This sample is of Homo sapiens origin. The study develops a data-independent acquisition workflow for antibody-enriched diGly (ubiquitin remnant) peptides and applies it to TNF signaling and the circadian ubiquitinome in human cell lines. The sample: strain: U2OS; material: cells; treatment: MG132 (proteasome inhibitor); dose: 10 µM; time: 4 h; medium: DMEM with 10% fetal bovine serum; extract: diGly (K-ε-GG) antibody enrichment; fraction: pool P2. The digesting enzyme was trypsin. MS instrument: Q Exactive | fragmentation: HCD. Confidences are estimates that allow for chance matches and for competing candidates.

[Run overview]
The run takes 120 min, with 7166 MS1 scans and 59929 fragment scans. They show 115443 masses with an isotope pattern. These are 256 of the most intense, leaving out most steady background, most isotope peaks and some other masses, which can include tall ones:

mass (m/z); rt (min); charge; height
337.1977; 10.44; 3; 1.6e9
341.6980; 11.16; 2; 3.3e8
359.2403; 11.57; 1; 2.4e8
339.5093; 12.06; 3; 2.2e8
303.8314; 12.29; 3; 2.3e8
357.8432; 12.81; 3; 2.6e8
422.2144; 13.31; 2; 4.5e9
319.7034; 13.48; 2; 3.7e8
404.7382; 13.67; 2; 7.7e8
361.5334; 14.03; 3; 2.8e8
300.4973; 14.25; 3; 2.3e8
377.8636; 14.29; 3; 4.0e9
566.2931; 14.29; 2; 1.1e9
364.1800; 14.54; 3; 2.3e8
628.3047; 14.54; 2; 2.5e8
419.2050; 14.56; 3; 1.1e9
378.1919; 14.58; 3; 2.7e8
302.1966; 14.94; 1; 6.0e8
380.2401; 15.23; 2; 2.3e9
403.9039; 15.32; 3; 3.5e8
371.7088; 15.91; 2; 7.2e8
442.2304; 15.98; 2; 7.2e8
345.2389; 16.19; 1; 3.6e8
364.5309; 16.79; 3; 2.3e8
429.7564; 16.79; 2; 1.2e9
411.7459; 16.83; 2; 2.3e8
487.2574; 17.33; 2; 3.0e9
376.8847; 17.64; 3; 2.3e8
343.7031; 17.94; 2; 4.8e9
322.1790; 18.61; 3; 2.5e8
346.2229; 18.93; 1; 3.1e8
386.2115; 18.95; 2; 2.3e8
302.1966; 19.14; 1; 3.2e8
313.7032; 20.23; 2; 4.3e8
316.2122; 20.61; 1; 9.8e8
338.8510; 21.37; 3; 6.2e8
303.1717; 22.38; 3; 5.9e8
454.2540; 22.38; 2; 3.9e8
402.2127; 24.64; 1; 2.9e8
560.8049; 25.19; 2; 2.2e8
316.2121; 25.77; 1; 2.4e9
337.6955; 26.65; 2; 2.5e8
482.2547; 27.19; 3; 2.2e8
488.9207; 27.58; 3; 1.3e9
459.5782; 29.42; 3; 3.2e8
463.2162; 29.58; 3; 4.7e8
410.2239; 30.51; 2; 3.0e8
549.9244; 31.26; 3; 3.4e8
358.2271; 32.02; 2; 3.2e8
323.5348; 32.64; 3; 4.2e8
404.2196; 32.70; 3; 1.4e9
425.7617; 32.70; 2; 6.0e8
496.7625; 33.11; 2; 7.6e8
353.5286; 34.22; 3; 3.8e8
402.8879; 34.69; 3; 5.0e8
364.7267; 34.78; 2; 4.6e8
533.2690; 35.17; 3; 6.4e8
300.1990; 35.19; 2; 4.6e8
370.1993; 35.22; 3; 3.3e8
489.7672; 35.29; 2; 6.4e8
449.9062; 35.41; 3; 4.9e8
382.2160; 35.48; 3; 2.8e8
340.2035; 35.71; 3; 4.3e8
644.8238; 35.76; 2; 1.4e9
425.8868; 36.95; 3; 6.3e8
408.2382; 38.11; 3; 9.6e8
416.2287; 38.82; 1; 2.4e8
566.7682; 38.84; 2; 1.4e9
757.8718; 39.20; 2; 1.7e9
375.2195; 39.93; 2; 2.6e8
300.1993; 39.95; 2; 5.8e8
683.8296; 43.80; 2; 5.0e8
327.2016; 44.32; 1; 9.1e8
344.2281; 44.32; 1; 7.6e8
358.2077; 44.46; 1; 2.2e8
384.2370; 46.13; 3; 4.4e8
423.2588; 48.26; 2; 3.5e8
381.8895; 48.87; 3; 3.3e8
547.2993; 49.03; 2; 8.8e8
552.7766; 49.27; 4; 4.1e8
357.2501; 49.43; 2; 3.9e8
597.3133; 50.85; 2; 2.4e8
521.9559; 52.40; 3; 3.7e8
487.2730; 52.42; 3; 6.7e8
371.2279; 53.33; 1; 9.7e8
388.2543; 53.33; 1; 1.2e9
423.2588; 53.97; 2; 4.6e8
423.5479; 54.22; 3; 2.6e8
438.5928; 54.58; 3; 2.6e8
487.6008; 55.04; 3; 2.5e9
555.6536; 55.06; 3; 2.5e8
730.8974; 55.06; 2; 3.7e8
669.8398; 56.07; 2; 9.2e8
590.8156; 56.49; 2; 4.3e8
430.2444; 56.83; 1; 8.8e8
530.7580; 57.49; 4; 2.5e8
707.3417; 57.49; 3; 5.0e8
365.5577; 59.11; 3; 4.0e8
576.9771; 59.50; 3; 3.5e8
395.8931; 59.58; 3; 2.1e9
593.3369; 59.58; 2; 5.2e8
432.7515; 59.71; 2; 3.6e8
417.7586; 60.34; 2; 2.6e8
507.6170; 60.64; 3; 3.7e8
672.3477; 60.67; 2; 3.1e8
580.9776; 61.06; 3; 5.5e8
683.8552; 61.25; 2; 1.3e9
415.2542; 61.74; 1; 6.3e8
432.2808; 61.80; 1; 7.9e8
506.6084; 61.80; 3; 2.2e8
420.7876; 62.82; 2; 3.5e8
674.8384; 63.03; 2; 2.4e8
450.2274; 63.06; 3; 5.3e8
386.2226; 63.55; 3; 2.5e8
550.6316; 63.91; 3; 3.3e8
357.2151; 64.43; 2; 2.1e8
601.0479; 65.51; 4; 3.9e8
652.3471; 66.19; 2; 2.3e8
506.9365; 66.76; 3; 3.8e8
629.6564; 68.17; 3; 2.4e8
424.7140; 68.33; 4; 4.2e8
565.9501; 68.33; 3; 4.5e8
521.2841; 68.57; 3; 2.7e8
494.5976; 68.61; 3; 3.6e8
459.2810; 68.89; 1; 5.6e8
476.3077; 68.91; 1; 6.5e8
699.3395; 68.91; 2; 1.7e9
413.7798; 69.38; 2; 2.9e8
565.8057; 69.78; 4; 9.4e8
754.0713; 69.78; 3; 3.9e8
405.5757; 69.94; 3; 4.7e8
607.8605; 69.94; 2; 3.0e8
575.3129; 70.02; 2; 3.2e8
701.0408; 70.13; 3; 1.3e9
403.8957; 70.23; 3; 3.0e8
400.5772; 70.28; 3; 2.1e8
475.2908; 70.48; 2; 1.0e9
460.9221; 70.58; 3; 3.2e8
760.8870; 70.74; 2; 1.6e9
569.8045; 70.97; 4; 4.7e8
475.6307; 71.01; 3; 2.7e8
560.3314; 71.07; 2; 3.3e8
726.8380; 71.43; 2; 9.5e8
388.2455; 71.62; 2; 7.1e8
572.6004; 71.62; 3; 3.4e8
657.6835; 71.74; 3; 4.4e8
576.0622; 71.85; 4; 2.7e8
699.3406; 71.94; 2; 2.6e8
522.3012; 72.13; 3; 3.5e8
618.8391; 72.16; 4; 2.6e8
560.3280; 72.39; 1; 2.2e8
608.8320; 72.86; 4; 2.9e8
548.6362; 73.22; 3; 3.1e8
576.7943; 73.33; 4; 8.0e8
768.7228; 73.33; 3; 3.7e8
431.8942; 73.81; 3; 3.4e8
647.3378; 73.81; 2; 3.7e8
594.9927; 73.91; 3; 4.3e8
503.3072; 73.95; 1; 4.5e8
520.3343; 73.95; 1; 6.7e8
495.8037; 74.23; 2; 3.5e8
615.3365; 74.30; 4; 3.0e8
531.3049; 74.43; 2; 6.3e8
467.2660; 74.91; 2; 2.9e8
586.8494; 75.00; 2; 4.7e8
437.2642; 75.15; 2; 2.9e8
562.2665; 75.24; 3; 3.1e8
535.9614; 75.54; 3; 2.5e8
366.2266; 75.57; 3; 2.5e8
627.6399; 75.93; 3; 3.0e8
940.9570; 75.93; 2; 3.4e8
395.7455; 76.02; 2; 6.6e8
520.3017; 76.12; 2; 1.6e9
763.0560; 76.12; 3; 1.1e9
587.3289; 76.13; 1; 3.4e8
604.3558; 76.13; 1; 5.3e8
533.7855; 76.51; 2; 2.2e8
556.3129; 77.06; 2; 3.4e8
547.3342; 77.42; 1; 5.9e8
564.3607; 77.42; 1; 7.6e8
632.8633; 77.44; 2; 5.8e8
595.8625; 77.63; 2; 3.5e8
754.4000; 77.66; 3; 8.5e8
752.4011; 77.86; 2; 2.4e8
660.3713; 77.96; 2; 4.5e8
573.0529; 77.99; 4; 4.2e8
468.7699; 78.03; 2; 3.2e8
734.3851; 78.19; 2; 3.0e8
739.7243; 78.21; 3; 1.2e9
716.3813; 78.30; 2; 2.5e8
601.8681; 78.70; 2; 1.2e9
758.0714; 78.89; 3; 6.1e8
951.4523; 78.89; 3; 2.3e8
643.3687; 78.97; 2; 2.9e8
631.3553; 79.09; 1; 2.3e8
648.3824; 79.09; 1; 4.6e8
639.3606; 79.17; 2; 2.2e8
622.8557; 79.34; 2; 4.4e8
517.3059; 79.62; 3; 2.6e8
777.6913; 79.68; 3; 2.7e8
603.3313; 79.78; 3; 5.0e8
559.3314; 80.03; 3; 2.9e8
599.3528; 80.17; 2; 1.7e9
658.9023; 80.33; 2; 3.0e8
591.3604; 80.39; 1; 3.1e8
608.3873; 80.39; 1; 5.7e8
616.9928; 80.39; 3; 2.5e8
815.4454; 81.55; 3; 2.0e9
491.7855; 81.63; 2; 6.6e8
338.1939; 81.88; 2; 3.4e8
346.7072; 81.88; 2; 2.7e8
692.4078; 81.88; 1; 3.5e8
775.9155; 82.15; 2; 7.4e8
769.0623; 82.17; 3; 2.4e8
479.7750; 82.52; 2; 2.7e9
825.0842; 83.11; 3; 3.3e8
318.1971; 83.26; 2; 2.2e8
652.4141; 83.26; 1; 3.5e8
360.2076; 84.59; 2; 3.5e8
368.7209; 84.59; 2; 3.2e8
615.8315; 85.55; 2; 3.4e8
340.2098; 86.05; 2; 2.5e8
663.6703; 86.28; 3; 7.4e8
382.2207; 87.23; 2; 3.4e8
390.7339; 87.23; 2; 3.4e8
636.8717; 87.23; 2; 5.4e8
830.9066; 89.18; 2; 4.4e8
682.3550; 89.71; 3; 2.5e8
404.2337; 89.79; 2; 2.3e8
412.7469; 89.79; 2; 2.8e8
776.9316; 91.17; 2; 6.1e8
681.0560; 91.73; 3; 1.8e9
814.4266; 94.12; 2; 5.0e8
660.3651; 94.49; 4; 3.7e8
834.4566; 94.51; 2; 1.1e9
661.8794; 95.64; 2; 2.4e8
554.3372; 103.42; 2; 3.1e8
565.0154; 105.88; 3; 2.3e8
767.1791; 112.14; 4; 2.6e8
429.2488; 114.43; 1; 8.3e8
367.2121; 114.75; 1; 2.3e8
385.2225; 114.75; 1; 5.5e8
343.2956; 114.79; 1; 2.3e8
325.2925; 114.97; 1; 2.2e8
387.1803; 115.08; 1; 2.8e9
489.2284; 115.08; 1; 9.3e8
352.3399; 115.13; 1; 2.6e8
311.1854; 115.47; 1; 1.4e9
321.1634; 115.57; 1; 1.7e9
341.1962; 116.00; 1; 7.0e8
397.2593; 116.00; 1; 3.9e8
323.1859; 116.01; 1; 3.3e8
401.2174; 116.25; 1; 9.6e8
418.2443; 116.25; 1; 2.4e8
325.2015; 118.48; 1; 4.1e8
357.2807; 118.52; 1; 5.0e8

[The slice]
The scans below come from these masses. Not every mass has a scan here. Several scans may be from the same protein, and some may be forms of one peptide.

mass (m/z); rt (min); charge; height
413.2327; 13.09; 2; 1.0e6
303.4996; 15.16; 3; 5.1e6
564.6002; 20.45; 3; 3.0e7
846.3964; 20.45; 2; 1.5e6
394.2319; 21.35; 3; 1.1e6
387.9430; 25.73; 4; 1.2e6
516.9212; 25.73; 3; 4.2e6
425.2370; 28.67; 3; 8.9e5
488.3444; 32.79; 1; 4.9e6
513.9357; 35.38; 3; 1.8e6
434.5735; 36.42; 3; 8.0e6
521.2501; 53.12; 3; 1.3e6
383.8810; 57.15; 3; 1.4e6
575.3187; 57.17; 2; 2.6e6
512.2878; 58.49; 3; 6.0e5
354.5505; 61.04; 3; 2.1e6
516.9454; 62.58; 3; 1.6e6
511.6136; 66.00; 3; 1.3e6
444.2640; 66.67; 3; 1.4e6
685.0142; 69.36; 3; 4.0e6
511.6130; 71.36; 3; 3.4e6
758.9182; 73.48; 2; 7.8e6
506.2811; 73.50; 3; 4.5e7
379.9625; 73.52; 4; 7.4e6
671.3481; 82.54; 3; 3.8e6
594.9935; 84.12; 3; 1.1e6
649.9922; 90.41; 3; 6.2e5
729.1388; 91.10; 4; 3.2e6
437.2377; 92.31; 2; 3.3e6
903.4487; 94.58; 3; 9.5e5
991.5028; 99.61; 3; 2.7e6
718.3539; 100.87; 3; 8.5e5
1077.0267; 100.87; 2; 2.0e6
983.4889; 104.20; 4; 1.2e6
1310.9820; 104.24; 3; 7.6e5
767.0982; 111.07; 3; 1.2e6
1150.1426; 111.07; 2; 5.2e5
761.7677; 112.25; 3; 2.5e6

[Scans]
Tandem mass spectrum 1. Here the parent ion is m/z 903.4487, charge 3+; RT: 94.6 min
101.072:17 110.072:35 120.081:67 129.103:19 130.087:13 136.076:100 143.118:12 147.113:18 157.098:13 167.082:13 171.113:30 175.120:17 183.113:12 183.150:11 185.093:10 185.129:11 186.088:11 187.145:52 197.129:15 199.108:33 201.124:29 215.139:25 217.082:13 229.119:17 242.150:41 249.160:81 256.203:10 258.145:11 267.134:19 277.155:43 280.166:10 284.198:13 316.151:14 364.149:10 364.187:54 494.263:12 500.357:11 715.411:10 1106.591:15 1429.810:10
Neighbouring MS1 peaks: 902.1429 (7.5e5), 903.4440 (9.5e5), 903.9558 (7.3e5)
Putative IDs:
1. LYFSEVYSDSSPLIEK(gg)IQAFEK via the M+1 peak: 0.60
Peak annotations:
ion	m/z
y1	147.113
y4	494.263
y8	1106.591
y11	1429.810
y11++	715.411
b2	277.155
y1-H2O	129.103
y1-NH3	130.087
y2-H2O	258.145
a2	249.160
internal SEV	316.151
internal FSE	364.149
imm(Q)	101.072
imm(F)	120.081
imm(Y)	136.076

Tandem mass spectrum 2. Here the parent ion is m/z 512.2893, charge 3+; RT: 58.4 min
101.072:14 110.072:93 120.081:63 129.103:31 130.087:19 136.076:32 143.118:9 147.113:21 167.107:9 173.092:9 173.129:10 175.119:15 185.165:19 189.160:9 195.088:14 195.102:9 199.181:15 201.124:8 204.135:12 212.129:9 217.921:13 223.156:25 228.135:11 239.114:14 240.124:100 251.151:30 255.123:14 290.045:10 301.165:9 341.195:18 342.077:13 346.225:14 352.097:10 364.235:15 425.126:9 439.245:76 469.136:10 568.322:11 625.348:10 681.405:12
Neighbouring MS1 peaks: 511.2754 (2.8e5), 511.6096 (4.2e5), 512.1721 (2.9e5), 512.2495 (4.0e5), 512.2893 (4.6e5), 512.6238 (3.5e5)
Putative IDs:
1. HILFNTQINIHGK: 0.98
Peak annotations:
ion	m/z
y1	147.113
y2	204.135
y3	341.195
y5	568.322
y6	681.405
b2	251.151
b3	364.235
b5	625.348
y1-H2O	129.103
y1-NH3	130.087
b3-H2O	346.225
a2	223.156
internal HG	195.088
internal IN	228.135
imm(Q)	101.072
imm(H)	110.072
imm(F)	120.081

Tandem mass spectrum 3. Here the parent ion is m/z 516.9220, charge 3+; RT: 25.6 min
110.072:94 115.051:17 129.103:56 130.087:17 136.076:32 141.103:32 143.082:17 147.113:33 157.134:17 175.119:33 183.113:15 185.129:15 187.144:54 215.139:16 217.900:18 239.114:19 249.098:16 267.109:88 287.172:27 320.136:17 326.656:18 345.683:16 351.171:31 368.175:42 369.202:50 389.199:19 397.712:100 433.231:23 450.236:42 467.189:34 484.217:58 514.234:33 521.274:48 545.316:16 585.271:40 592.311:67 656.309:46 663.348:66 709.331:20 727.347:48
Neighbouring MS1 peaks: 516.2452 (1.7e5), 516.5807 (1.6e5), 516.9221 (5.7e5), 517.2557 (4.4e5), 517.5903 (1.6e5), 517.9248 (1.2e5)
Putative IDs:
1. HEAEK(gg)LAAAYGM(ox)K: 0.99
Peak annotations:
ion	m/z
y1	147.113
y3	351.171
y4	514.234
y5	585.271
y6	656.309
y7	727.347
b2	267.109
b4	467.189
b5	709.331
y1-H2O	129.103
y1-NH3	130.087
y3-CH4SO	287.172
y4-CH4SO	450.236
y5-CH4SO	521.274
y6-CH4SO	592.311
y7-CH4SO	663.348
b2-H2O	249.098
b3-H2O	320.136
a2	239.114
imm(H)	110.072
imm(Y)	136.076

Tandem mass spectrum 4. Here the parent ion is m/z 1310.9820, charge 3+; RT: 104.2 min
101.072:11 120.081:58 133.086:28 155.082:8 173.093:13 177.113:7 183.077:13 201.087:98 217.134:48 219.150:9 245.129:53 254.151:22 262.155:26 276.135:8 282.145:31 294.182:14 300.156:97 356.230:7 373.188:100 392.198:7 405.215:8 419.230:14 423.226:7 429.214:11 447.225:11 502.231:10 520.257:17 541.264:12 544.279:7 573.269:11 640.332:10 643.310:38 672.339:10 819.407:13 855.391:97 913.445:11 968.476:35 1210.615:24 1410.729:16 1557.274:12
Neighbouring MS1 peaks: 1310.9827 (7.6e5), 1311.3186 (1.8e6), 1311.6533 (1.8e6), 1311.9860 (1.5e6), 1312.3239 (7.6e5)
Putative IDs:
1. EAVFPFQPGSVAEVC(cam)ITFDQANLTVK(gg)LPDGYEFK: 0.90
Peak annotations:
ion	m/z
y2	294.182
y3	423.226
y5	643.310
y7	855.391
y8	968.476
y9	1210.615
y11	1410.729
b2	201.087
b3	300.156
b4	447.225
b5	544.279
b7	819.407
y3-H2O	405.215
b2-H2O	183.077
b3-H2O	282.145
b4-H2O	429.214
a2	173.093
a4	419.230
internal PG	155.082
internal FP-CO	217.134
internal FP	245.129
internal FQ	276.135
internal K(gg)L	356.230
internal PFQ	373.188
internal FPF	392.198
internal EVC(cam)I	502.231
internal FPFQ	520.257
internal PGSVAE	541.264
imm(Q)	101.072
imm(F)	120.081

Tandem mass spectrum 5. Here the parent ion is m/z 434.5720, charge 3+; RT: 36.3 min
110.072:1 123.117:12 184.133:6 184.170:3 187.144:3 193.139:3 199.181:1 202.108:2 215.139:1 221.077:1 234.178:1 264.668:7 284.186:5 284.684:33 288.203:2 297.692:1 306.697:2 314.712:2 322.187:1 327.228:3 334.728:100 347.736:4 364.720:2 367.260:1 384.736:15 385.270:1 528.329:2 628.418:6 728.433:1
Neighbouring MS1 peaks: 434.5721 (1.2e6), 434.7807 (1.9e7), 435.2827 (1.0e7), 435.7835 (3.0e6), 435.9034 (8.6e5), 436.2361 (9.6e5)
Putative IDs:
1. ILVGNK(gg)C(cam)DLR: 0.60
Peak annotations:
ion	m/z
y2	288.203
a2	199.181

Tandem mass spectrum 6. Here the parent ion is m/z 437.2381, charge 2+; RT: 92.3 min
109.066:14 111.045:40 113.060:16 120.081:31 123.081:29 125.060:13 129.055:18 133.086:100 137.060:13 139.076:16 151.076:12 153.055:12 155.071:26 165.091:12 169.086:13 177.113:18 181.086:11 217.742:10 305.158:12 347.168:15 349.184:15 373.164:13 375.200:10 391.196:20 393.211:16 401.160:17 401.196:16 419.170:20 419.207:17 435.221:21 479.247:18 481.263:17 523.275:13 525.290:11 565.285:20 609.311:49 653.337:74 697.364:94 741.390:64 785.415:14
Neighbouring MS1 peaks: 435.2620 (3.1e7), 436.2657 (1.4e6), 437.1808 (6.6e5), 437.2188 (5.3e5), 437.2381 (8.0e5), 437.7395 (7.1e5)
Putative IDs: unassigned

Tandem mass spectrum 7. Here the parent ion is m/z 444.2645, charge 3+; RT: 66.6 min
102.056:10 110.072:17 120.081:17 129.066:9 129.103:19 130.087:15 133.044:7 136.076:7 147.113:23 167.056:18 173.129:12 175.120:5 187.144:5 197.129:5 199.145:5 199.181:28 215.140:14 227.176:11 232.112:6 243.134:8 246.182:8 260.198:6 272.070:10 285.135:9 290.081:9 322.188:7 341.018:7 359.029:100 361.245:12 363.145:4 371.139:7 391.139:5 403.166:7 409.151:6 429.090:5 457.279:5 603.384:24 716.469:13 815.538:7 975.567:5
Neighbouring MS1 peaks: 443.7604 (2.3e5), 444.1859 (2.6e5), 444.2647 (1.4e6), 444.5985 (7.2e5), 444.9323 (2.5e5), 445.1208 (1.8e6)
Putative IDs:
1. ILEC(cam)VIK(gg)TIK: 0.99
Peak annotations:
ion	m/z
y1	147.113
y2	260.198
y3	361.245
y4	603.384
y5	716.469
y6	815.538
y7	975.567
b2	227.176
y1-H2O	129.103
y1-NH3	130.087
a2	199.181
internal LEC(cam)	403.166
internal IK(gg)T	457.279
imm(E)	102.056
imm(C(cam))	133.044

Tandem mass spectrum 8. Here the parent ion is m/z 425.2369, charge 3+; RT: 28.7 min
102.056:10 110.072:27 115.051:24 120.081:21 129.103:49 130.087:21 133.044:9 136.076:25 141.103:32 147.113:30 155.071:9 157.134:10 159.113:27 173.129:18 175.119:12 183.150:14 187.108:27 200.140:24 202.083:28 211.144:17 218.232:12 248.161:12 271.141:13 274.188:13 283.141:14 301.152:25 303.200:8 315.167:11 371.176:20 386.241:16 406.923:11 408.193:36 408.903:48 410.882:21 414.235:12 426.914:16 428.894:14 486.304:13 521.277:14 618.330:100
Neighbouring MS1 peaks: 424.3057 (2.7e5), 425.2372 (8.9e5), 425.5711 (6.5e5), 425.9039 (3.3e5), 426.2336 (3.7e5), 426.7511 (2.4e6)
Putative IDs:
1. VSNIK(gg)PLC(cam)TK: 0.99
Peak annotations:
ion	m/z
y1	147.113
y2	248.161
y3	408.193
y4	521.277
y5	618.330
b2	187.108
b3	301.152
b4	414.235
y1-H2O	129.103
y1-NH3	130.087
b3-H2O	283.141
a2	159.113
a4	386.241
internal SNI	315.167
internal PLC(cam)	371.176
imm(C(cam))	133.044

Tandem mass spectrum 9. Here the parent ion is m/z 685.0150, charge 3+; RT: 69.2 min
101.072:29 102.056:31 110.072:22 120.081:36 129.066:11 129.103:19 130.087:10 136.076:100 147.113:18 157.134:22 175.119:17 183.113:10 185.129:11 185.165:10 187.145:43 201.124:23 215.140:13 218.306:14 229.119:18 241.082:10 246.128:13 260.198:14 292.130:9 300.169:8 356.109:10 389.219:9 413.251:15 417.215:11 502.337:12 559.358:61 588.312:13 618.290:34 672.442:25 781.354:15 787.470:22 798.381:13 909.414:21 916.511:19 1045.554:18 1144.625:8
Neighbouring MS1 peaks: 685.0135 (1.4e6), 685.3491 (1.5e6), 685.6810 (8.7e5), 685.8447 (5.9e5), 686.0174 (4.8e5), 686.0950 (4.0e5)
Putative IDs:
1. YPGVSNYQVEEDIGK(gg)LK: 0.99
Peak annotations:
ion	m/z
y1	147.113
y2	260.198
y3	502.337
y4	559.358
y5	672.442
y6	787.470
y7	916.511
y8	1045.554
y9	1144.625
b4	417.215
b6	618.290
b7	781.354
b8	909.414
y1-H2O	129.103
y1-NH3	130.087
a4	389.219
internal VE-CO	201.124
internal VE	229.119
internal YQ	292.130
internal GK(gg)	300.169
internal IGK(gg)	413.251
imm(Q)	101.072
imm(E)	102.056
imm(Y)	136.076

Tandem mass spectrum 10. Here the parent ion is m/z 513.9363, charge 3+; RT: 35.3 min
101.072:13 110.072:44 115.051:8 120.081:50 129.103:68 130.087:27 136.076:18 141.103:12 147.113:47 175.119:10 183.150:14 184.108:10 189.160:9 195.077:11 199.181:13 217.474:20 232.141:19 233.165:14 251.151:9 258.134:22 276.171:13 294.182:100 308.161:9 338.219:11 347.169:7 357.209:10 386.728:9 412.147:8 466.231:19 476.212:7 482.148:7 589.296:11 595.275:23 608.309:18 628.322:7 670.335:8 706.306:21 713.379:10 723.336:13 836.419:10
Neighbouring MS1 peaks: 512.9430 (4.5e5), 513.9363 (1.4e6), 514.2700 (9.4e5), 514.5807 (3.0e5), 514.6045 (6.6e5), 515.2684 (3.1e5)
Putative IDs:
1. NPIHK(gg)IQEGDFK: 0.99
Peak annotations:
ion	m/z
y1	147.113
y2	294.182
y4	466.231
y5	595.275
y6	723.336
y7	836.419
y9++	608.309
y11++	713.379
y1-H2O	129.103
y1-NH3	130.087
y2-H2O	276.171
y6-NH3	706.306
b2-NH3	195.077
b3-NH3	308.161
a2	184.108
internal IH	251.151
imm(Q)	101.072
imm(H)	110.072
imm(F)	120.081

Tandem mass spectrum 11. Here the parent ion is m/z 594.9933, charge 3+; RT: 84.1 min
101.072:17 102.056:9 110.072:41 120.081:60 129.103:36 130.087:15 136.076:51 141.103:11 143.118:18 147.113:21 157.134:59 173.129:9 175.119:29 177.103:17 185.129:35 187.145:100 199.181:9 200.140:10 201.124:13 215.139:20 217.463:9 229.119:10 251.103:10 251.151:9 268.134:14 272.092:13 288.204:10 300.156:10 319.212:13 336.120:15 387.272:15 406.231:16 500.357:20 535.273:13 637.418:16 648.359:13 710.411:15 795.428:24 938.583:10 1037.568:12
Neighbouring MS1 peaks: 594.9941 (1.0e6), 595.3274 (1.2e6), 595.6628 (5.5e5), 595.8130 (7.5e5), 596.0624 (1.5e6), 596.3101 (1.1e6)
Putative IDs:
1. LAIDYGIK(gg)FLETSAK: 0.99
Peak annotations:
ion	m/z
y1	147.113
y4	406.231
y5	535.273
y6	648.359
y7	795.428
y8	1037.568
b2	185.129
y1-H2O	129.103
y1-NH3	130.087
y2-H2O	200.140
y2-NH3	201.124
a2	157.134
internal AID	300.156
internal DYG	336.120
imm(E)	102.056
imm(F)	120.081
imm(Y)	136.076

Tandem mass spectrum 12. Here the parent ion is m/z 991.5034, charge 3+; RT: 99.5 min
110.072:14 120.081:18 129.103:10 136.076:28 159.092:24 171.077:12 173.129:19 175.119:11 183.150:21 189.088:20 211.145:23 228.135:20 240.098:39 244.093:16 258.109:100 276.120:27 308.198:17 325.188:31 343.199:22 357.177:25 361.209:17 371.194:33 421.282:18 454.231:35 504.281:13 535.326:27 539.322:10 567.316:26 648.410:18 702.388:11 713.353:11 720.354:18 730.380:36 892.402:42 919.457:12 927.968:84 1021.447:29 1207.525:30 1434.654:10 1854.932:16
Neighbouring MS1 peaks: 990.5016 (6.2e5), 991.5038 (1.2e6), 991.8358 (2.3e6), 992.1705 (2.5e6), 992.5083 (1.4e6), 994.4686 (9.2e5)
Putative IDs:
1. TSSIPLNELYPPLINLWEGDSEK(gg)DK: 0.90
Peak annotations:
ion	m/z
y3	504.281
y5	720.354
y7	892.402
y8	1021.447
y9	1207.525
y11	1434.654
y15	1854.932
y15++	927.968
b2	189.088
b3	276.120
y1-H2O	129.103
y15-NH3++	919.457
b2-H2O	171.077
b3-H2O	258.109
b4-H2O	371.194
internal IP-CO	183.150
internal IP	211.145
internal LN	228.135
internal NE	244.093
internal PPL	308.198
internal PLN	325.188
internal LNE	357.177
internal PPLI	421.282
internal PLNE	454.231
internal PPLIN	535.326
internal PLNEL	567.316
internal PPLINL	648.410
internal PLNELY	730.380
imm(Y)	136.076
imm(W)	159.092

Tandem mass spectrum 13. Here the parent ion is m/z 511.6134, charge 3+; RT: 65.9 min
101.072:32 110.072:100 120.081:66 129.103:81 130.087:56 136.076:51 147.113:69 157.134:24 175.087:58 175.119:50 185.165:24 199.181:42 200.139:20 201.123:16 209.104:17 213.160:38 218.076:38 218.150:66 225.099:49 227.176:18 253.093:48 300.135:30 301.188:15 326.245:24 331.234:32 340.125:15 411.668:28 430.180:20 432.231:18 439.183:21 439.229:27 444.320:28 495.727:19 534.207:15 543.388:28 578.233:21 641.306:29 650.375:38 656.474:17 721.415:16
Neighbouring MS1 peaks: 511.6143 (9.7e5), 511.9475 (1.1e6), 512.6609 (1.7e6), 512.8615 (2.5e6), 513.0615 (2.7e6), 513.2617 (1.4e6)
Putative IDs:
1. DHSHTPW(ox)IVIIAK: 0.70
Peak annotations:
ion	m/z
y1	147.113
y2	218.150
y3	331.234
y4	444.320
y5	543.388
y6	656.474
b2	253.093
b3	340.125
b5	578.233
b7++	439.183
b8++	495.727
y1-H2O	129.103
y1-NH3	130.087
y2-H2O	200.139
y2-NH3	201.123
b7-H2O++	430.180
a2	225.099
internal IV-CO	185.165
internal II-CO	199.181
internal IV	213.160
internal II	227.176
internal PW(ox)	300.135
internal IVI	326.245
imm(H)	110.072

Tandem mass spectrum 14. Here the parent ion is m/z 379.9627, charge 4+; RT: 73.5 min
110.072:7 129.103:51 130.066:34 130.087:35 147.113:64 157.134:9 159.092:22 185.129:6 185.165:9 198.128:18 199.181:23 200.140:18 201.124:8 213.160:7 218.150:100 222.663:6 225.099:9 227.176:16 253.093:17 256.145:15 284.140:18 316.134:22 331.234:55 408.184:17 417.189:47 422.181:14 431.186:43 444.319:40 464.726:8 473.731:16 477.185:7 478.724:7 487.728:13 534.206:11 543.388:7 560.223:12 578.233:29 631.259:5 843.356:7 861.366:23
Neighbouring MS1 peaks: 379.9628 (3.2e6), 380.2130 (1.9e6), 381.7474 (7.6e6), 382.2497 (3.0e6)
Putative IDs:
1. DHSHTPWIVIIAK: 0.99
Peak annotations:
ion	m/z
y1	147.113
y2	218.150
y3	331.234
y4	444.319
y4++	222.663
y5	543.388
b2	253.093
b4	477.185
b5	578.233
b7	861.366
b7++	431.186
b8++	487.728
y1-H2O	129.103
y1-NH3	130.087
y2-H2O	200.140
y2-NH3	201.124
b5-H2O	560.223
b7-H2O	843.356
b7-H2O++	422.181
b8-H2O++	478.724
a2	225.099
internal IA-CO	157.134
internal IA	185.129
internal IV-CO	185.165
internal II-CO	199.181
internal IV	213.160
internal II	227.176
internal PW-CO	256.145
internal PW	284.140
imm(H)	110.072
imm(W)	159.092

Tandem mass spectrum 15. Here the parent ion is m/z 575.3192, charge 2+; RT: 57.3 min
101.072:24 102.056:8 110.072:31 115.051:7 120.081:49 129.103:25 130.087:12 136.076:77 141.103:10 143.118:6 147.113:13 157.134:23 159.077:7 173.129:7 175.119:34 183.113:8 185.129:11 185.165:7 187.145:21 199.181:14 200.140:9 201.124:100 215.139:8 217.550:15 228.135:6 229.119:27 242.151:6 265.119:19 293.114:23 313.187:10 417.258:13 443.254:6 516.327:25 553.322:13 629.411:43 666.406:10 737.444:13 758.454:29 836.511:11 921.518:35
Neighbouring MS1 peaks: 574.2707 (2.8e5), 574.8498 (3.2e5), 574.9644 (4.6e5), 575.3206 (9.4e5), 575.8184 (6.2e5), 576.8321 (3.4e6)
Putative IDs:
1. DIYELVK(gg)R: 0.99
Peak annotations:
ion	m/z
y1	175.119
y2	417.258
y3	516.327
y4	629.411
y5	758.454
y6	921.518
b2	229.119
a2	201.124
internal YE-CO	265.119
internal YE	293.114
imm(E)	102.056
imm(Y)	136.076
Probably mixed in: ALQVALGAHLR [z=2] - b2 185.129, b3 313.187, y5 553.322, y6 666.406, y7 737.444, y8 836.511

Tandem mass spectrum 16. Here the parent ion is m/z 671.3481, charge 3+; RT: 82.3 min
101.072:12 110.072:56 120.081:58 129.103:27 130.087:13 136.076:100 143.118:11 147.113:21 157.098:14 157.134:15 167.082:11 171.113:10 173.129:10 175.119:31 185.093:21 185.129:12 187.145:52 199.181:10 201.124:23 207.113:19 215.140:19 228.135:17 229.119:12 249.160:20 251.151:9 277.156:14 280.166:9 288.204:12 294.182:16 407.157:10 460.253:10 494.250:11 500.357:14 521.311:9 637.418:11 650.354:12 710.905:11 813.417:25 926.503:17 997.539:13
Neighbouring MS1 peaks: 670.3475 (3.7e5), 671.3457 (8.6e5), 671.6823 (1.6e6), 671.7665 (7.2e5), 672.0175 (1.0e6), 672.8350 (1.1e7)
Putative IDs:
1. PSLSC(cam)K(gg)DLALYENLFK: 0.90
Peak annotations:
ion	m/z
y1	147.113
y2	294.182
y4	521.311
y5	650.354
y6	813.417
y7	926.503
y8	997.539
b2	185.093
y1-H2O	129.103
y1-NH3	130.087
y2-NH3	277.156
b2-H2O	167.082
b3-H2O	280.166
a2	157.098
internal LA-CO	157.134
internal SL-CO	173.129
internal LA	185.129
internal SL	201.124
internal NL	228.135
internal DL	229.119
internal YEN	407.157
imm(F)	120.081
imm(Y)	136.076

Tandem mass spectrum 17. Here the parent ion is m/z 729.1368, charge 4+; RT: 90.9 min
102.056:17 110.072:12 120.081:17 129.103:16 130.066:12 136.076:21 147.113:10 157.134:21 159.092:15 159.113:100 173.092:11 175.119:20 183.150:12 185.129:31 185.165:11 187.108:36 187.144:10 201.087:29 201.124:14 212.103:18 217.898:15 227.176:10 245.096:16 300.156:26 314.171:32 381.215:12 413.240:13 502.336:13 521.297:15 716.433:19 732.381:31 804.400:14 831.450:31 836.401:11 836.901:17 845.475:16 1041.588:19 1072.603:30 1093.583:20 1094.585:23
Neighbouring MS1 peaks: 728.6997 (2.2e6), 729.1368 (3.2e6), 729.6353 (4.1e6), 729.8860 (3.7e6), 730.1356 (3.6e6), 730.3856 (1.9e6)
Putative IDs:
1. SVIGLM(ox)DIKPVDWEEIGGLEDVK(gg)LK: 0.90
Peak annotations:
ion	m/z
y1	147.113
y3	502.336
y5	716.433
y6	845.475
y9	1072.603
b2	187.108
y1-H2O	129.103
a2	159.113
internal EIG	300.156
imm(E)	102.056
imm(W)	159.092
Probably mixed in: LAEVLEAVM(ox)PHLDQTPNPLVSSVFHR [z=4] - y1 175.119, b2 185.129, b3 314.171, b4 413.240, y6 732.381, y7 831.450, y9 1041.588

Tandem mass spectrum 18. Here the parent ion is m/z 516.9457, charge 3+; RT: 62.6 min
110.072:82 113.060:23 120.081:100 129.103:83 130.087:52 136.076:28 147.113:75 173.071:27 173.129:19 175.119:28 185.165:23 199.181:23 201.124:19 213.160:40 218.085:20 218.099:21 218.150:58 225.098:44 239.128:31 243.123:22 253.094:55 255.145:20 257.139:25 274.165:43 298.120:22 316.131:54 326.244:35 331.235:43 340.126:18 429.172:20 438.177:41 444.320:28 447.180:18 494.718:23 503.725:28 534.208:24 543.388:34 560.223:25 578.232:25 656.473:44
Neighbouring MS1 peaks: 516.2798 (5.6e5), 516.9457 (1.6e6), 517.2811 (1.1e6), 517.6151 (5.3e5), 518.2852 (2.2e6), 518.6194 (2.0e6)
Compared with scan 14, the neutral mass is about 31.99 Da heavier. Recurring here: scan 14's b2, b5, y1, y2, y3, y4 and y5. Moved by the same mass, divided by the ion's charge: scan 14's b7++ to 447.180, b8++ to 503.725.
Putative IDs:
1. DHSHTPW(diox)IVIIAK: 0.90
Peak annotations:
ion	m/z
y1	147.113
y2	218.150
y3	331.235
y4	444.320
y5	543.388
y6	656.473
b2	253.094
b3	340.126
b5	578.232
b7++	447.180
b8++	503.725
y1-H2O	129.103
y1-NH3	130.087
y2-NH3	201.124
b5-H2O	560.223
b7-H2O++	438.177
b8-H2O++	494.718
a2	225.098
internal IV-CO	185.165
internal IV	213.160
internal PW(diox)	316.131
internal IVI	326.244
imm(H)	110.072

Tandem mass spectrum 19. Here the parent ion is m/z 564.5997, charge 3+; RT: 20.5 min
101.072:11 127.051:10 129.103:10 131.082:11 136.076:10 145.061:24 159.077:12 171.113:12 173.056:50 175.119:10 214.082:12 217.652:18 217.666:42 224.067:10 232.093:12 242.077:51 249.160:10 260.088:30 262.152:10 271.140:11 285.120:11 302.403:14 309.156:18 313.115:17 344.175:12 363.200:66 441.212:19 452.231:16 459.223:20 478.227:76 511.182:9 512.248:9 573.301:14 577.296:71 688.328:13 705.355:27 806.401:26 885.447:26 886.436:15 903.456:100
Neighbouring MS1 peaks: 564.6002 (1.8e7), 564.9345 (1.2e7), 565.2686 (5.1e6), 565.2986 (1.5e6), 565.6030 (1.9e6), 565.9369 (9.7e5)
Putative IDs:
1. DGSADTK(gg)PTQVDTSR: 0.99
Peak annotations:
ion	m/z
y1	175.119
y2	262.152
y3	363.200
y4	478.227
y5	577.296
y6	705.355
y7	806.401
y8	903.456
y8++	452.231
y9++	573.301
b2	173.056
b3	260.088
y6-NH3	688.328
y6-H2O++	344.175
y8-H2O	885.447
y8-NH3	886.436
b3-H2O	242.077
b4-H2O	313.115
a2	145.061
a3	232.093
internal SA-CO	131.082
internal SA	159.077
internal DTK(gg)-H2O	441.212
internal DTK(gg)	459.223
imm(Q)	101.072

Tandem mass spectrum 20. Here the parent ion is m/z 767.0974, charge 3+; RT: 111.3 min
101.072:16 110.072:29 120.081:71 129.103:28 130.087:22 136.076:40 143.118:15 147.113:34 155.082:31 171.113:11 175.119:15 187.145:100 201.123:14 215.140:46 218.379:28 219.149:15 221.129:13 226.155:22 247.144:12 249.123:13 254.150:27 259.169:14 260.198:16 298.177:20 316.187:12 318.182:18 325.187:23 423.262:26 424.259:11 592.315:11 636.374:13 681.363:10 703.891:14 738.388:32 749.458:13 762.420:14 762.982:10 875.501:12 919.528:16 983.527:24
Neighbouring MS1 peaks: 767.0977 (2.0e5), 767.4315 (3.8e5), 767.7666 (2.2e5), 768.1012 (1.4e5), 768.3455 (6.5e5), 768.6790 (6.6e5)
Putative IDs:
1. TLTFFVALPGVAVSM(ox)LNVYLK: 0.90
Peak annotations:
ion	m/z
y1	147.113
y2	260.198
y3	423.262
y5	636.374
y6	749.458
y8	983.527
y13++	703.891
b2	215.140
b3	316.187
y1-H2O	129.103
y1-NH3	130.087
y8-CH4SO	919.528
b3-H2O	298.177
b5-H2O	592.315
b7-H2O	762.420
b8-H2O	875.501
a2	187.145
internal VA-CO	143.118
internal PG	155.082
internal VA	171.113
internal FV-CO	219.149
internal TF-CO	221.129
internal FV	247.144
internal TF	249.123
internal PGV	254.150
internal FVA	318.182
internal PGVA	325.187
internal PGVAV	424.259
imm(F)	120.081
imm(Y)	136.076

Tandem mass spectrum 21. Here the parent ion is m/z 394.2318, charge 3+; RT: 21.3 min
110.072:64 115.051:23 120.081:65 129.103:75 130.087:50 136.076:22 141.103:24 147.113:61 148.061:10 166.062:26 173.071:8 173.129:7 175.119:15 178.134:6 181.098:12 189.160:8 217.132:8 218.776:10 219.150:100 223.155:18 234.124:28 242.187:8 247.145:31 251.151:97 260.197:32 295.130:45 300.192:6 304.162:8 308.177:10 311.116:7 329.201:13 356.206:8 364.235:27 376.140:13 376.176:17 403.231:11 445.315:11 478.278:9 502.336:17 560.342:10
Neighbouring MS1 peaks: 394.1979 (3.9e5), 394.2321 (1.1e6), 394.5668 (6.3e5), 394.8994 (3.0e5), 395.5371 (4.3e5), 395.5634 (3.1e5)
Putative IDs:
1. LHLNSNK(gg)LK: 0.99
Peak annotations:
ion	m/z
y1	147.113
y2	260.197
y3	502.336
b2	251.151
b3	364.235
b4	478.278
y1-H2O	129.103
y1-NH3	130.087
y2-H2O	242.187
a2	223.155
imm(H)	110.072

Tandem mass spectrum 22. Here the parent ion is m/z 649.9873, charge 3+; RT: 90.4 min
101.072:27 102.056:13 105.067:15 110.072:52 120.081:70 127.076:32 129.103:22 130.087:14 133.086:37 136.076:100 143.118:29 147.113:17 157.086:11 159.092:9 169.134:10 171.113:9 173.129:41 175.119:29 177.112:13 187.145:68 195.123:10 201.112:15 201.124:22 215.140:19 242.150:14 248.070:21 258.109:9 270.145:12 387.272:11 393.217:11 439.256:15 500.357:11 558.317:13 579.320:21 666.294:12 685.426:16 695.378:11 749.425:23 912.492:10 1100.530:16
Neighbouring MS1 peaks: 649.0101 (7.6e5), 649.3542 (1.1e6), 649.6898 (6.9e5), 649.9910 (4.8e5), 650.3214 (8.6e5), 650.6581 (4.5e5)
Putative IDs:
1. SC(cam)LTGFLQEYGLSVM(ox)VK: 0.90
Peak annotations:
ion	m/z
y1	147.113
y3	393.217
y5	579.320
y7	749.425
y8	912.492
b2	248.070
b6	666.294
y1-H2O	129.103
y1-NH3	130.087
y7-CH4SO	685.426
imm(Q)	101.072
imm(E)	102.056
imm(F)	120.081
imm(Y)	136.076

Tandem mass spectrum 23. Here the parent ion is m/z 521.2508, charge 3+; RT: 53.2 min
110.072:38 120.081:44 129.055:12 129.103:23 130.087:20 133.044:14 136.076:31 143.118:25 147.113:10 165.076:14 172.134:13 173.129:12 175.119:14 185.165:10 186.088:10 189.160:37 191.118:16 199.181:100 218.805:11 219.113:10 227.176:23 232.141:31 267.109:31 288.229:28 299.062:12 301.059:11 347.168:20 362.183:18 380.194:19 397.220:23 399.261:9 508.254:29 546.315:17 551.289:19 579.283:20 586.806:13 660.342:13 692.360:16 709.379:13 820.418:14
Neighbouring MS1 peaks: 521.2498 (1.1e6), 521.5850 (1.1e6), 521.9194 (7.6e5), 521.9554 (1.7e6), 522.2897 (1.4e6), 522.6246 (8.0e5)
Putative IDs: none found

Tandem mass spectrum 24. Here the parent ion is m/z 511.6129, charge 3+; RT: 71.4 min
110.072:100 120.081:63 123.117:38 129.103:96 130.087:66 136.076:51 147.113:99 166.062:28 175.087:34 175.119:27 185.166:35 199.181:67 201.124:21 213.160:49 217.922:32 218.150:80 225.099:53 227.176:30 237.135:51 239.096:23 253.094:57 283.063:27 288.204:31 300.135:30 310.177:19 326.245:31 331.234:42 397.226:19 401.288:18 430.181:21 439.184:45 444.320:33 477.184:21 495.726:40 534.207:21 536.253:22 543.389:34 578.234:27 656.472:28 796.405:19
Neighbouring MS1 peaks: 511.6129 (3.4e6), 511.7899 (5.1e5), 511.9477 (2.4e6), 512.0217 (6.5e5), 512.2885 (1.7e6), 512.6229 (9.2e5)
Compared with scan 14, this peptide measures about 16.00 Da heavier. The peaks in common include that scan's b2, b4, b5, y1, y2, y3, y4 and y5. Shifted by that mass, divided by the ion's charge: scan 14's b7++ to 439.184, b8++ to 495.726.
Putative IDs:
1. DHSHTPW(ox)IVIIAK: 0.70
Peak annotations:
ion	m/z
y1	147.113
y2	218.150
y3	331.234
y4	444.320
y5	543.389
y6	656.472
b2	253.094
b4	477.184
b4++	239.096
b5	578.234
b7++	439.184
b8++	495.726
y1-H2O	129.103
y1-NH3	130.087
y2-NH3	201.124
b7-H2O++	430.181
b9-H2O++	536.253
a2	225.099
internal IV-CO	185.166
internal II-CO	199.181
internal IV	213.160
internal II	227.176
internal PW(ox)	300.135
internal IVI	326.245
imm(H)	110.072

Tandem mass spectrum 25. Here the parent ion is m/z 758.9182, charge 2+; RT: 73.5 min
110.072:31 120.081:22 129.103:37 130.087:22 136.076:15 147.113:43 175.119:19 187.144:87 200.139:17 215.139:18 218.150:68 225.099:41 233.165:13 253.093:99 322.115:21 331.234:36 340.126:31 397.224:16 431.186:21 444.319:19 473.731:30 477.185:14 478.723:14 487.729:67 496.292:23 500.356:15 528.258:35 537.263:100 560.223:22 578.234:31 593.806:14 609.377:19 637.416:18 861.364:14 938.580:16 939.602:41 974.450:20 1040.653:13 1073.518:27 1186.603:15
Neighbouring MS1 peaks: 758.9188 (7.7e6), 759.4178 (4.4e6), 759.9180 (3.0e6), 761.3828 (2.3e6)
The same neutral mass as scan 14, at another charge and at about the same time. The peaks in common include scan 14's b5, b7, b7++, b8++, y1, y2, y3 and y4.
Putative IDs:
1. DHSHTPWIVIIAK: 0.99
Peak annotations:
ion	m/z
y1	147.113
y2	218.150
y3	331.234
y4	444.319
y8	939.602
y9	1040.653
b2	253.093
b3	340.126
b4	477.185
b5	578.234
b7	861.364
b7++	431.186
b8	974.450
b8++	487.729
b9	1073.518
b9++	537.263
b10	1186.603
b10++	593.806
y1-H2O	129.103
y1-NH3	130.087
y2-H2O	200.139
b3-H2O	322.115
b5-H2O	560.223
b8-H2O++	478.723
b9-H2O++	528.258
a2	225.099
internal PWI	397.224
internal PWIV	496.292
internal PWIVI	609.377
imm(H)	110.072

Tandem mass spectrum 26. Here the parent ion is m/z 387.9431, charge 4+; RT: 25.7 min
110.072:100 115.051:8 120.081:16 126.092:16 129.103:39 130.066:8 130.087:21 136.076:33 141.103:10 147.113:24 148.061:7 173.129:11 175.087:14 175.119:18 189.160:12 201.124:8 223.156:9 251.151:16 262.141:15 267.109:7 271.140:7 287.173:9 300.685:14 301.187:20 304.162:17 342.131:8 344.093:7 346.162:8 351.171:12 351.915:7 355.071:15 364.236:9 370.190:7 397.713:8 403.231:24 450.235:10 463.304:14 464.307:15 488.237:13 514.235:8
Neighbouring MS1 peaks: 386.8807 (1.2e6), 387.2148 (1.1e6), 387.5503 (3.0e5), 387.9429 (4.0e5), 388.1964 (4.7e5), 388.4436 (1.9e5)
The same neutral mass as scan 3, in a different charge state and at about the same time. Recurring here: scan 3's b2, y1, y3 and y4.
Putative IDs:
1. HEAEK(gg)LAAAYGM(ox)K: 0.90
Peak annotations:
ion	m/z
y1	147.113
y3	351.171
y4	514.235
b2	267.109
y1-H2O	129.103
y1-NH3	130.087
y3-CH4SO	287.173
y4-CH4SO	450.235
b5-H2O++	346.162
imm(H)	110.072
imm(Y)	136.076

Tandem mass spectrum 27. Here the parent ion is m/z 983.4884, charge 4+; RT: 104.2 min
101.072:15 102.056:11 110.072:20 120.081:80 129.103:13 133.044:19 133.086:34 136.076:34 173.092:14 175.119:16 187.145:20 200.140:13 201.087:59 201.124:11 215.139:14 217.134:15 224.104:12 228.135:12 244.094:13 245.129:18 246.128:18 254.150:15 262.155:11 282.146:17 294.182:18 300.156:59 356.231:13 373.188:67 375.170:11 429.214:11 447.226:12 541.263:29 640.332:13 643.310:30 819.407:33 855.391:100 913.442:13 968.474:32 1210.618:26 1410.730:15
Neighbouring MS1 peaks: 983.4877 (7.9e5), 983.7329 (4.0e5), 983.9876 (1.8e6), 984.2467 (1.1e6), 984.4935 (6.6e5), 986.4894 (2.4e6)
Same neutral mass as scan 4, at another charge and at about the same time. Recurring here: that scan's b4, b7, y2, y5, y7, y8, y9 and y11.
Putative IDs:
1. EAVFPFQPGSVAEVC(cam)ITFDQANLTVK(gg)LPDGYEFK: 0.90
Peak annotations:
ion	m/z
y2	294.182
y5	643.310
y7	855.391
y8	968.474
y9	1210.618
y11	1410.730
b2	201.087
b3	300.156
b4	447.226
b7	819.407
y1-H2O	129.103
b3-H2O	282.146
b4-H2O	429.214
a1	102.056
a2	173.092
internal IT-CO	187.145
internal NL-CO	200.140
internal TV	201.124
internal IT	215.139
internal FP-CO	217.134
internal NL	228.135
internal DQ	244.094
internal FP	245.129
internal K(gg)L	356.231
internal PFQ	373.188
internal C(cam)IT	375.170
internal PGSVAE	541.263
imm(Q)	101.072
imm(F)	120.081
imm(C(cam))	133.044
imm(Y)	136.076

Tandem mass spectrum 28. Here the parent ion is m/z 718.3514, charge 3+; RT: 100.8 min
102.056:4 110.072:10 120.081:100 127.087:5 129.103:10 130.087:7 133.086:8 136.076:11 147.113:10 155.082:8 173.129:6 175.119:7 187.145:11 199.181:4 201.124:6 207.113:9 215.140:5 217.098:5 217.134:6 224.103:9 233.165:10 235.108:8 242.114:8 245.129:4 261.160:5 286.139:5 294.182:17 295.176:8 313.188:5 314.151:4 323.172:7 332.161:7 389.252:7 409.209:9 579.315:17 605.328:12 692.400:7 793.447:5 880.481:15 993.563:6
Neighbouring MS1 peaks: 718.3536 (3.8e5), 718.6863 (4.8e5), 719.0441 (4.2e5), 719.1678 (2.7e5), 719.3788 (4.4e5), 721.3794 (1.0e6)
Putative IDs:
1. FSEDAFNTTFISTIGIDFK: 0.99
Peak annotations:
ion	m/z
y1	147.113
y2	294.182
y3	409.209
y5	579.315
y6	692.400
y7	793.447
y8	880.481
y9	993.563
b2	235.108
y1-H2O	129.103
y1-NH3	130.087
b2-H2O	217.098
a2	207.113
internal IS-CO	173.129
internal TI-CO	187.145
internal IS	201.124
internal TI	215.140
internal FI-CO	233.165
internal FI	261.160
internal GID	286.139
imm(E)	102.056
imm(F)	120.081

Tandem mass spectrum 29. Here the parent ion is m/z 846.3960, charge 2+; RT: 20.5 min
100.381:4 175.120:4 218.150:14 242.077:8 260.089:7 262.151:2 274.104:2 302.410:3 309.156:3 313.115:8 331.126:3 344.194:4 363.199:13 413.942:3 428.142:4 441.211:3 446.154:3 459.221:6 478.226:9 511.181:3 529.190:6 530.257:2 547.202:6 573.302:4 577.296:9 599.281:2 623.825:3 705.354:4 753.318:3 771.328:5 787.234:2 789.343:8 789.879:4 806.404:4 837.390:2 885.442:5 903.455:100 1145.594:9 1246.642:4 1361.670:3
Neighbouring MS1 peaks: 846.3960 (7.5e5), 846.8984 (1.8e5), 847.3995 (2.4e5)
Same neutral mass as scan 19, at another charge and at about the same time. The peaks in common include that scan's y2, y3, y4, y5, y6, y7, y8 and y9++.
Putative IDs:
1. DGSADTK(gg)PTQVDTSR: 0.99
Peak annotations:
ion	m/z
y1	175.120
y2	262.151
y3	363.199
y4	478.226
y5	577.296
y6	705.354
y7	806.404
y8	903.455
y9	1145.594
y9++	573.302
y10	1246.642
y10++	623.825
y11	1361.670
b3	260.089
b4	331.126
b5	446.154
b6	547.202
b7	789.343
y8-H2O	885.442
b3-H2O	242.077
b4-H2O	313.115
b5-H2O	428.142
b6-H2O	529.190
b7-H2O	771.328
b11-NH3++	599.281
p-H2O++	837.390
internal SAD	274.104
internal TK(gg)	344.194
internal DTK(gg)-H2O	441.211
internal DTK(gg)	459.221
internal ADTK(gg)	530.257

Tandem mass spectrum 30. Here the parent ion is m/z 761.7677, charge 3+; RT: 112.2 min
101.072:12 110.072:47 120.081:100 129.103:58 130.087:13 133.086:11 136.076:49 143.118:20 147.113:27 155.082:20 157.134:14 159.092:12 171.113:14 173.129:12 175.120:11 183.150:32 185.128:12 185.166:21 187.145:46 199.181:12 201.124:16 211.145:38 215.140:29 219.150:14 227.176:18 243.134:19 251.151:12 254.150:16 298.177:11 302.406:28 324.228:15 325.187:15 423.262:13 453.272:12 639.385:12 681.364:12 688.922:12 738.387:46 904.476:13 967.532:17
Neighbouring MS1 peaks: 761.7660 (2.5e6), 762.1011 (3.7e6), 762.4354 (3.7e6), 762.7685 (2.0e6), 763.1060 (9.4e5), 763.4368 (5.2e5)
Compared with scan 20, this peptide measures about 15.99 Da lighter. Recurring here: scan 20's b2, y1 and y3. Shifted by that mass: that scan's y8 to 967.532.
Putative IDs:
1. TLTFFVALPGVAVSMLNVYLK: 0.60
Peak annotations:
ion	m/z
y1	147.113
y3	423.262
y8	967.532
b2	215.140
y1-H2O	129.103
y1-NH3	130.087
b3-H2O	298.177
a2	187.145
internal PGV	254.150
internal PGVA	325.187
imm(F)	120.081
imm(Y)	136.076

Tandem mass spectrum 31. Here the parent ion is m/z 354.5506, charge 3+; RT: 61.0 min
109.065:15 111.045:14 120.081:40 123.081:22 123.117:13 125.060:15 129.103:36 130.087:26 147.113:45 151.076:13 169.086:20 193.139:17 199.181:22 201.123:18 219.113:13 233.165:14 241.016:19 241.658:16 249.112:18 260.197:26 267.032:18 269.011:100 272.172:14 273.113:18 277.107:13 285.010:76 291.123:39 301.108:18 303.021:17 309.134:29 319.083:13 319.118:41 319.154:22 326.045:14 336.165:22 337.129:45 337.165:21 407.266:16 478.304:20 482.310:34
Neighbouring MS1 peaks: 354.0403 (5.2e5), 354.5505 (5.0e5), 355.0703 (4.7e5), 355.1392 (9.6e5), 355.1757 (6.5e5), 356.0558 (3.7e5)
Putative IDs:
1. LK(gg)DLAFLK: 0.65
Peak annotations:
ion	m/z
y1	147.113
y2	260.197
y3	407.266
y4	478.304
y1-H2O	129.103
y1-NH3	130.087
imm(F)	120.081

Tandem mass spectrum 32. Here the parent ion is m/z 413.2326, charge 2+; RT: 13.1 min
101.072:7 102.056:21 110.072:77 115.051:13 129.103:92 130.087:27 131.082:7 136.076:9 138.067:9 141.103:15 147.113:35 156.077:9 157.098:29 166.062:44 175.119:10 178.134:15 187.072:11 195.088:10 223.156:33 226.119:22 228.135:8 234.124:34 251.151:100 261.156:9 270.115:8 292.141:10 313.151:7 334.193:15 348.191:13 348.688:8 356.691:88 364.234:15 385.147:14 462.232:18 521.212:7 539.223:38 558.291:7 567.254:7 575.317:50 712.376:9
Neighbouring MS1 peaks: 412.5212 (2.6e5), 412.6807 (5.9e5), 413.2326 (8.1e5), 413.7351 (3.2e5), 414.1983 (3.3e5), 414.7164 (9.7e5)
Compared with scan 21, the neutral mass is about 355.22 Da lighter. Recurring here: scan 21's b2, b3 and y1.
Putative IDs:
1. LHLNSNK: 0.99
Peak annotations:
ion	m/z
y1	147.113
y2	261.156
y3	348.191
y4	462.232
y5	575.317
y6	712.376
y6++	356.691
b2	251.151
b3	364.234
y1-H2O	129.103
y1-NH3	130.087
y5-NH3	558.291
a2	223.156
internal LN	228.135
imm(H)	110.072

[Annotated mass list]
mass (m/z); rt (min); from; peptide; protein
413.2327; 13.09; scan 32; LHLNSNK; LRRN1
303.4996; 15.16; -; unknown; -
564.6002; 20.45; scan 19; DGSADTK(gg)PTQVDTSR; LRRN1
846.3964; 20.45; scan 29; DGSADTK(gg)PTQVDTSR; LRRN1
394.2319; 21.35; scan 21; LHLNSNK(gg)LK; LRRN1
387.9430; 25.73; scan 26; HEAEK(gg)LAAAYGM(ox)K; RAB39B
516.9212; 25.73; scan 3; HEAEK(gg)LAAAYGM(ox)K; RAB39B
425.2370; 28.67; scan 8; VSNIK(gg)PLC(cam)TK; MCM8
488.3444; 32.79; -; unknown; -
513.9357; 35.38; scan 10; NPIHK(gg)IQEGDFK; LRRN1
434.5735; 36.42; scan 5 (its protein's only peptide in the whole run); ILVGNK(gg)C(cam)DLR (uncertain); RAB33B, if the peptide is right (rests on one peptide)
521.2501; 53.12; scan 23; unknown; -
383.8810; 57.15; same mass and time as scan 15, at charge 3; DIYELVK(gg)R; RAB39B
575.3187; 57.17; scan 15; DIYELVK(gg)R; RAB39B
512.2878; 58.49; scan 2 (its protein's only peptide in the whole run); HILFNTQINIHGK; ARV1 (rests on one peptide)
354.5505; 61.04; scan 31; LK(gg)DLAFLK (uncertain); SLC35A4, if the peptide is right
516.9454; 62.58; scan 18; DHSHTPW(diox)IVIIAK; NAE1
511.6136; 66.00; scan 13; DHSHTPW(ox)IVIIAK (uncertain); NAE1, if the peptide is right
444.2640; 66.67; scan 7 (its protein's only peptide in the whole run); ILEC(cam)VIK(gg)TIK; NSL1 (rests on one peptide)
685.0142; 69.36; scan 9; YPGVSNYQVEEDIGK(gg)LK; NAE1
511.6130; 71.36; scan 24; DHSHTPW(ox)IVIIAK (uncertain); NAE1, if the peptide is right
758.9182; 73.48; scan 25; DHSHTPWIVIIAK; NAE1
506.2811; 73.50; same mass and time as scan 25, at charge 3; DHSHTPWIVIIAK; NAE1
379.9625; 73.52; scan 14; DHSHTPWIVIIAK; NAE1
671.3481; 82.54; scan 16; PSLSC(cam)K(gg)DLALYENLFK; AFG2B
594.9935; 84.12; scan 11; LAIDYGIK(gg)FLETSAK; RAB8B
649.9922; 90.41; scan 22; SC(cam)LTGFLQEYGLSVM(ox)VK; NAE1
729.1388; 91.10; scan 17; SVIGLM(ox)DIKPVDWEEIGGLEDVK(gg)LK; AFG2B
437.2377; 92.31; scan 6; unknown; -
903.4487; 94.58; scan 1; LYFSEVYSDSSPLIEK(gg)IQAFEK via the M+1 peak (uncertain); MCM8, if the peptide is right
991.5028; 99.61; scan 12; TSSIPLNELYPPLINLWEGDSEK(gg)DK; LRRN1
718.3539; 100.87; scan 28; FSEDAFNTTFISTIGIDFK; RAB8B
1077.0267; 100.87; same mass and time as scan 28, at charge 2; FSEDAFNTTFISTIGIDFK; RAB8B
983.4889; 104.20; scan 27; EAVFPFQPGSVAEVC(cam)ITFDQANLTVK(gg)LPDGYEFK; LGALS1
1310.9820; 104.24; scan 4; EAVFPFQPGSVAEVC(cam)ITFDQANLTVK(gg)LPDGYEFK; LGALS1
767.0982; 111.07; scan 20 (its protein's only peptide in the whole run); TLTFFVALPGVAVSM(ox)LNVYLK; COX6A1 (rests on one peptide)
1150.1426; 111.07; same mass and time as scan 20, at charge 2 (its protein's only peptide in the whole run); TLTFFVALPGVAVSM(ox)LNVYLK; COX6A1 (rests on one peptide)
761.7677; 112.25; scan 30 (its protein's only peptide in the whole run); TLTFFVALPGVAVSMLNVYLK (uncertain); COX6A1, if the peptide is right (rests on one peptide)

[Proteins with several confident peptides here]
- Scans 3, 15 and 26: 2 peptides of Ras-related protein Rab-39B (RAB39B, Q96DA2). These scans cover residues 136-148 and 170-177 of its 213 residues.
- Scans 9, 14, 18, 22 and 25: 3 peptides of NEDD8-activating enzyme E1 regulatory subunit (NAE1, Q13564). These scans cover residues 208-220 and 442-475 of its 534 residues. Scans 13 and 24 may belong here too.
- Scans 10, 12, 19, 21, 29 and 32: 5 peptides of Leucine-rich repeat neuronal protein 1 (LRRN1, Q6UXK5). These scans cover residues 172-180, 273-284 and 672-711 of its 716 residues.
- Scans 11 and 28: 2 peptides of Ras-related protein Rab-8B (RAB8B, Q92930). These scans cover residues 28-46 and 139-153 of its 207 residues.
- Scans 16 and 17: 2 peptides of ATPase family gene 2 protein homolog B (AFG2B, Q9BVQ7). These scans cover residues 451-475 and 728-743 of its 753 residues.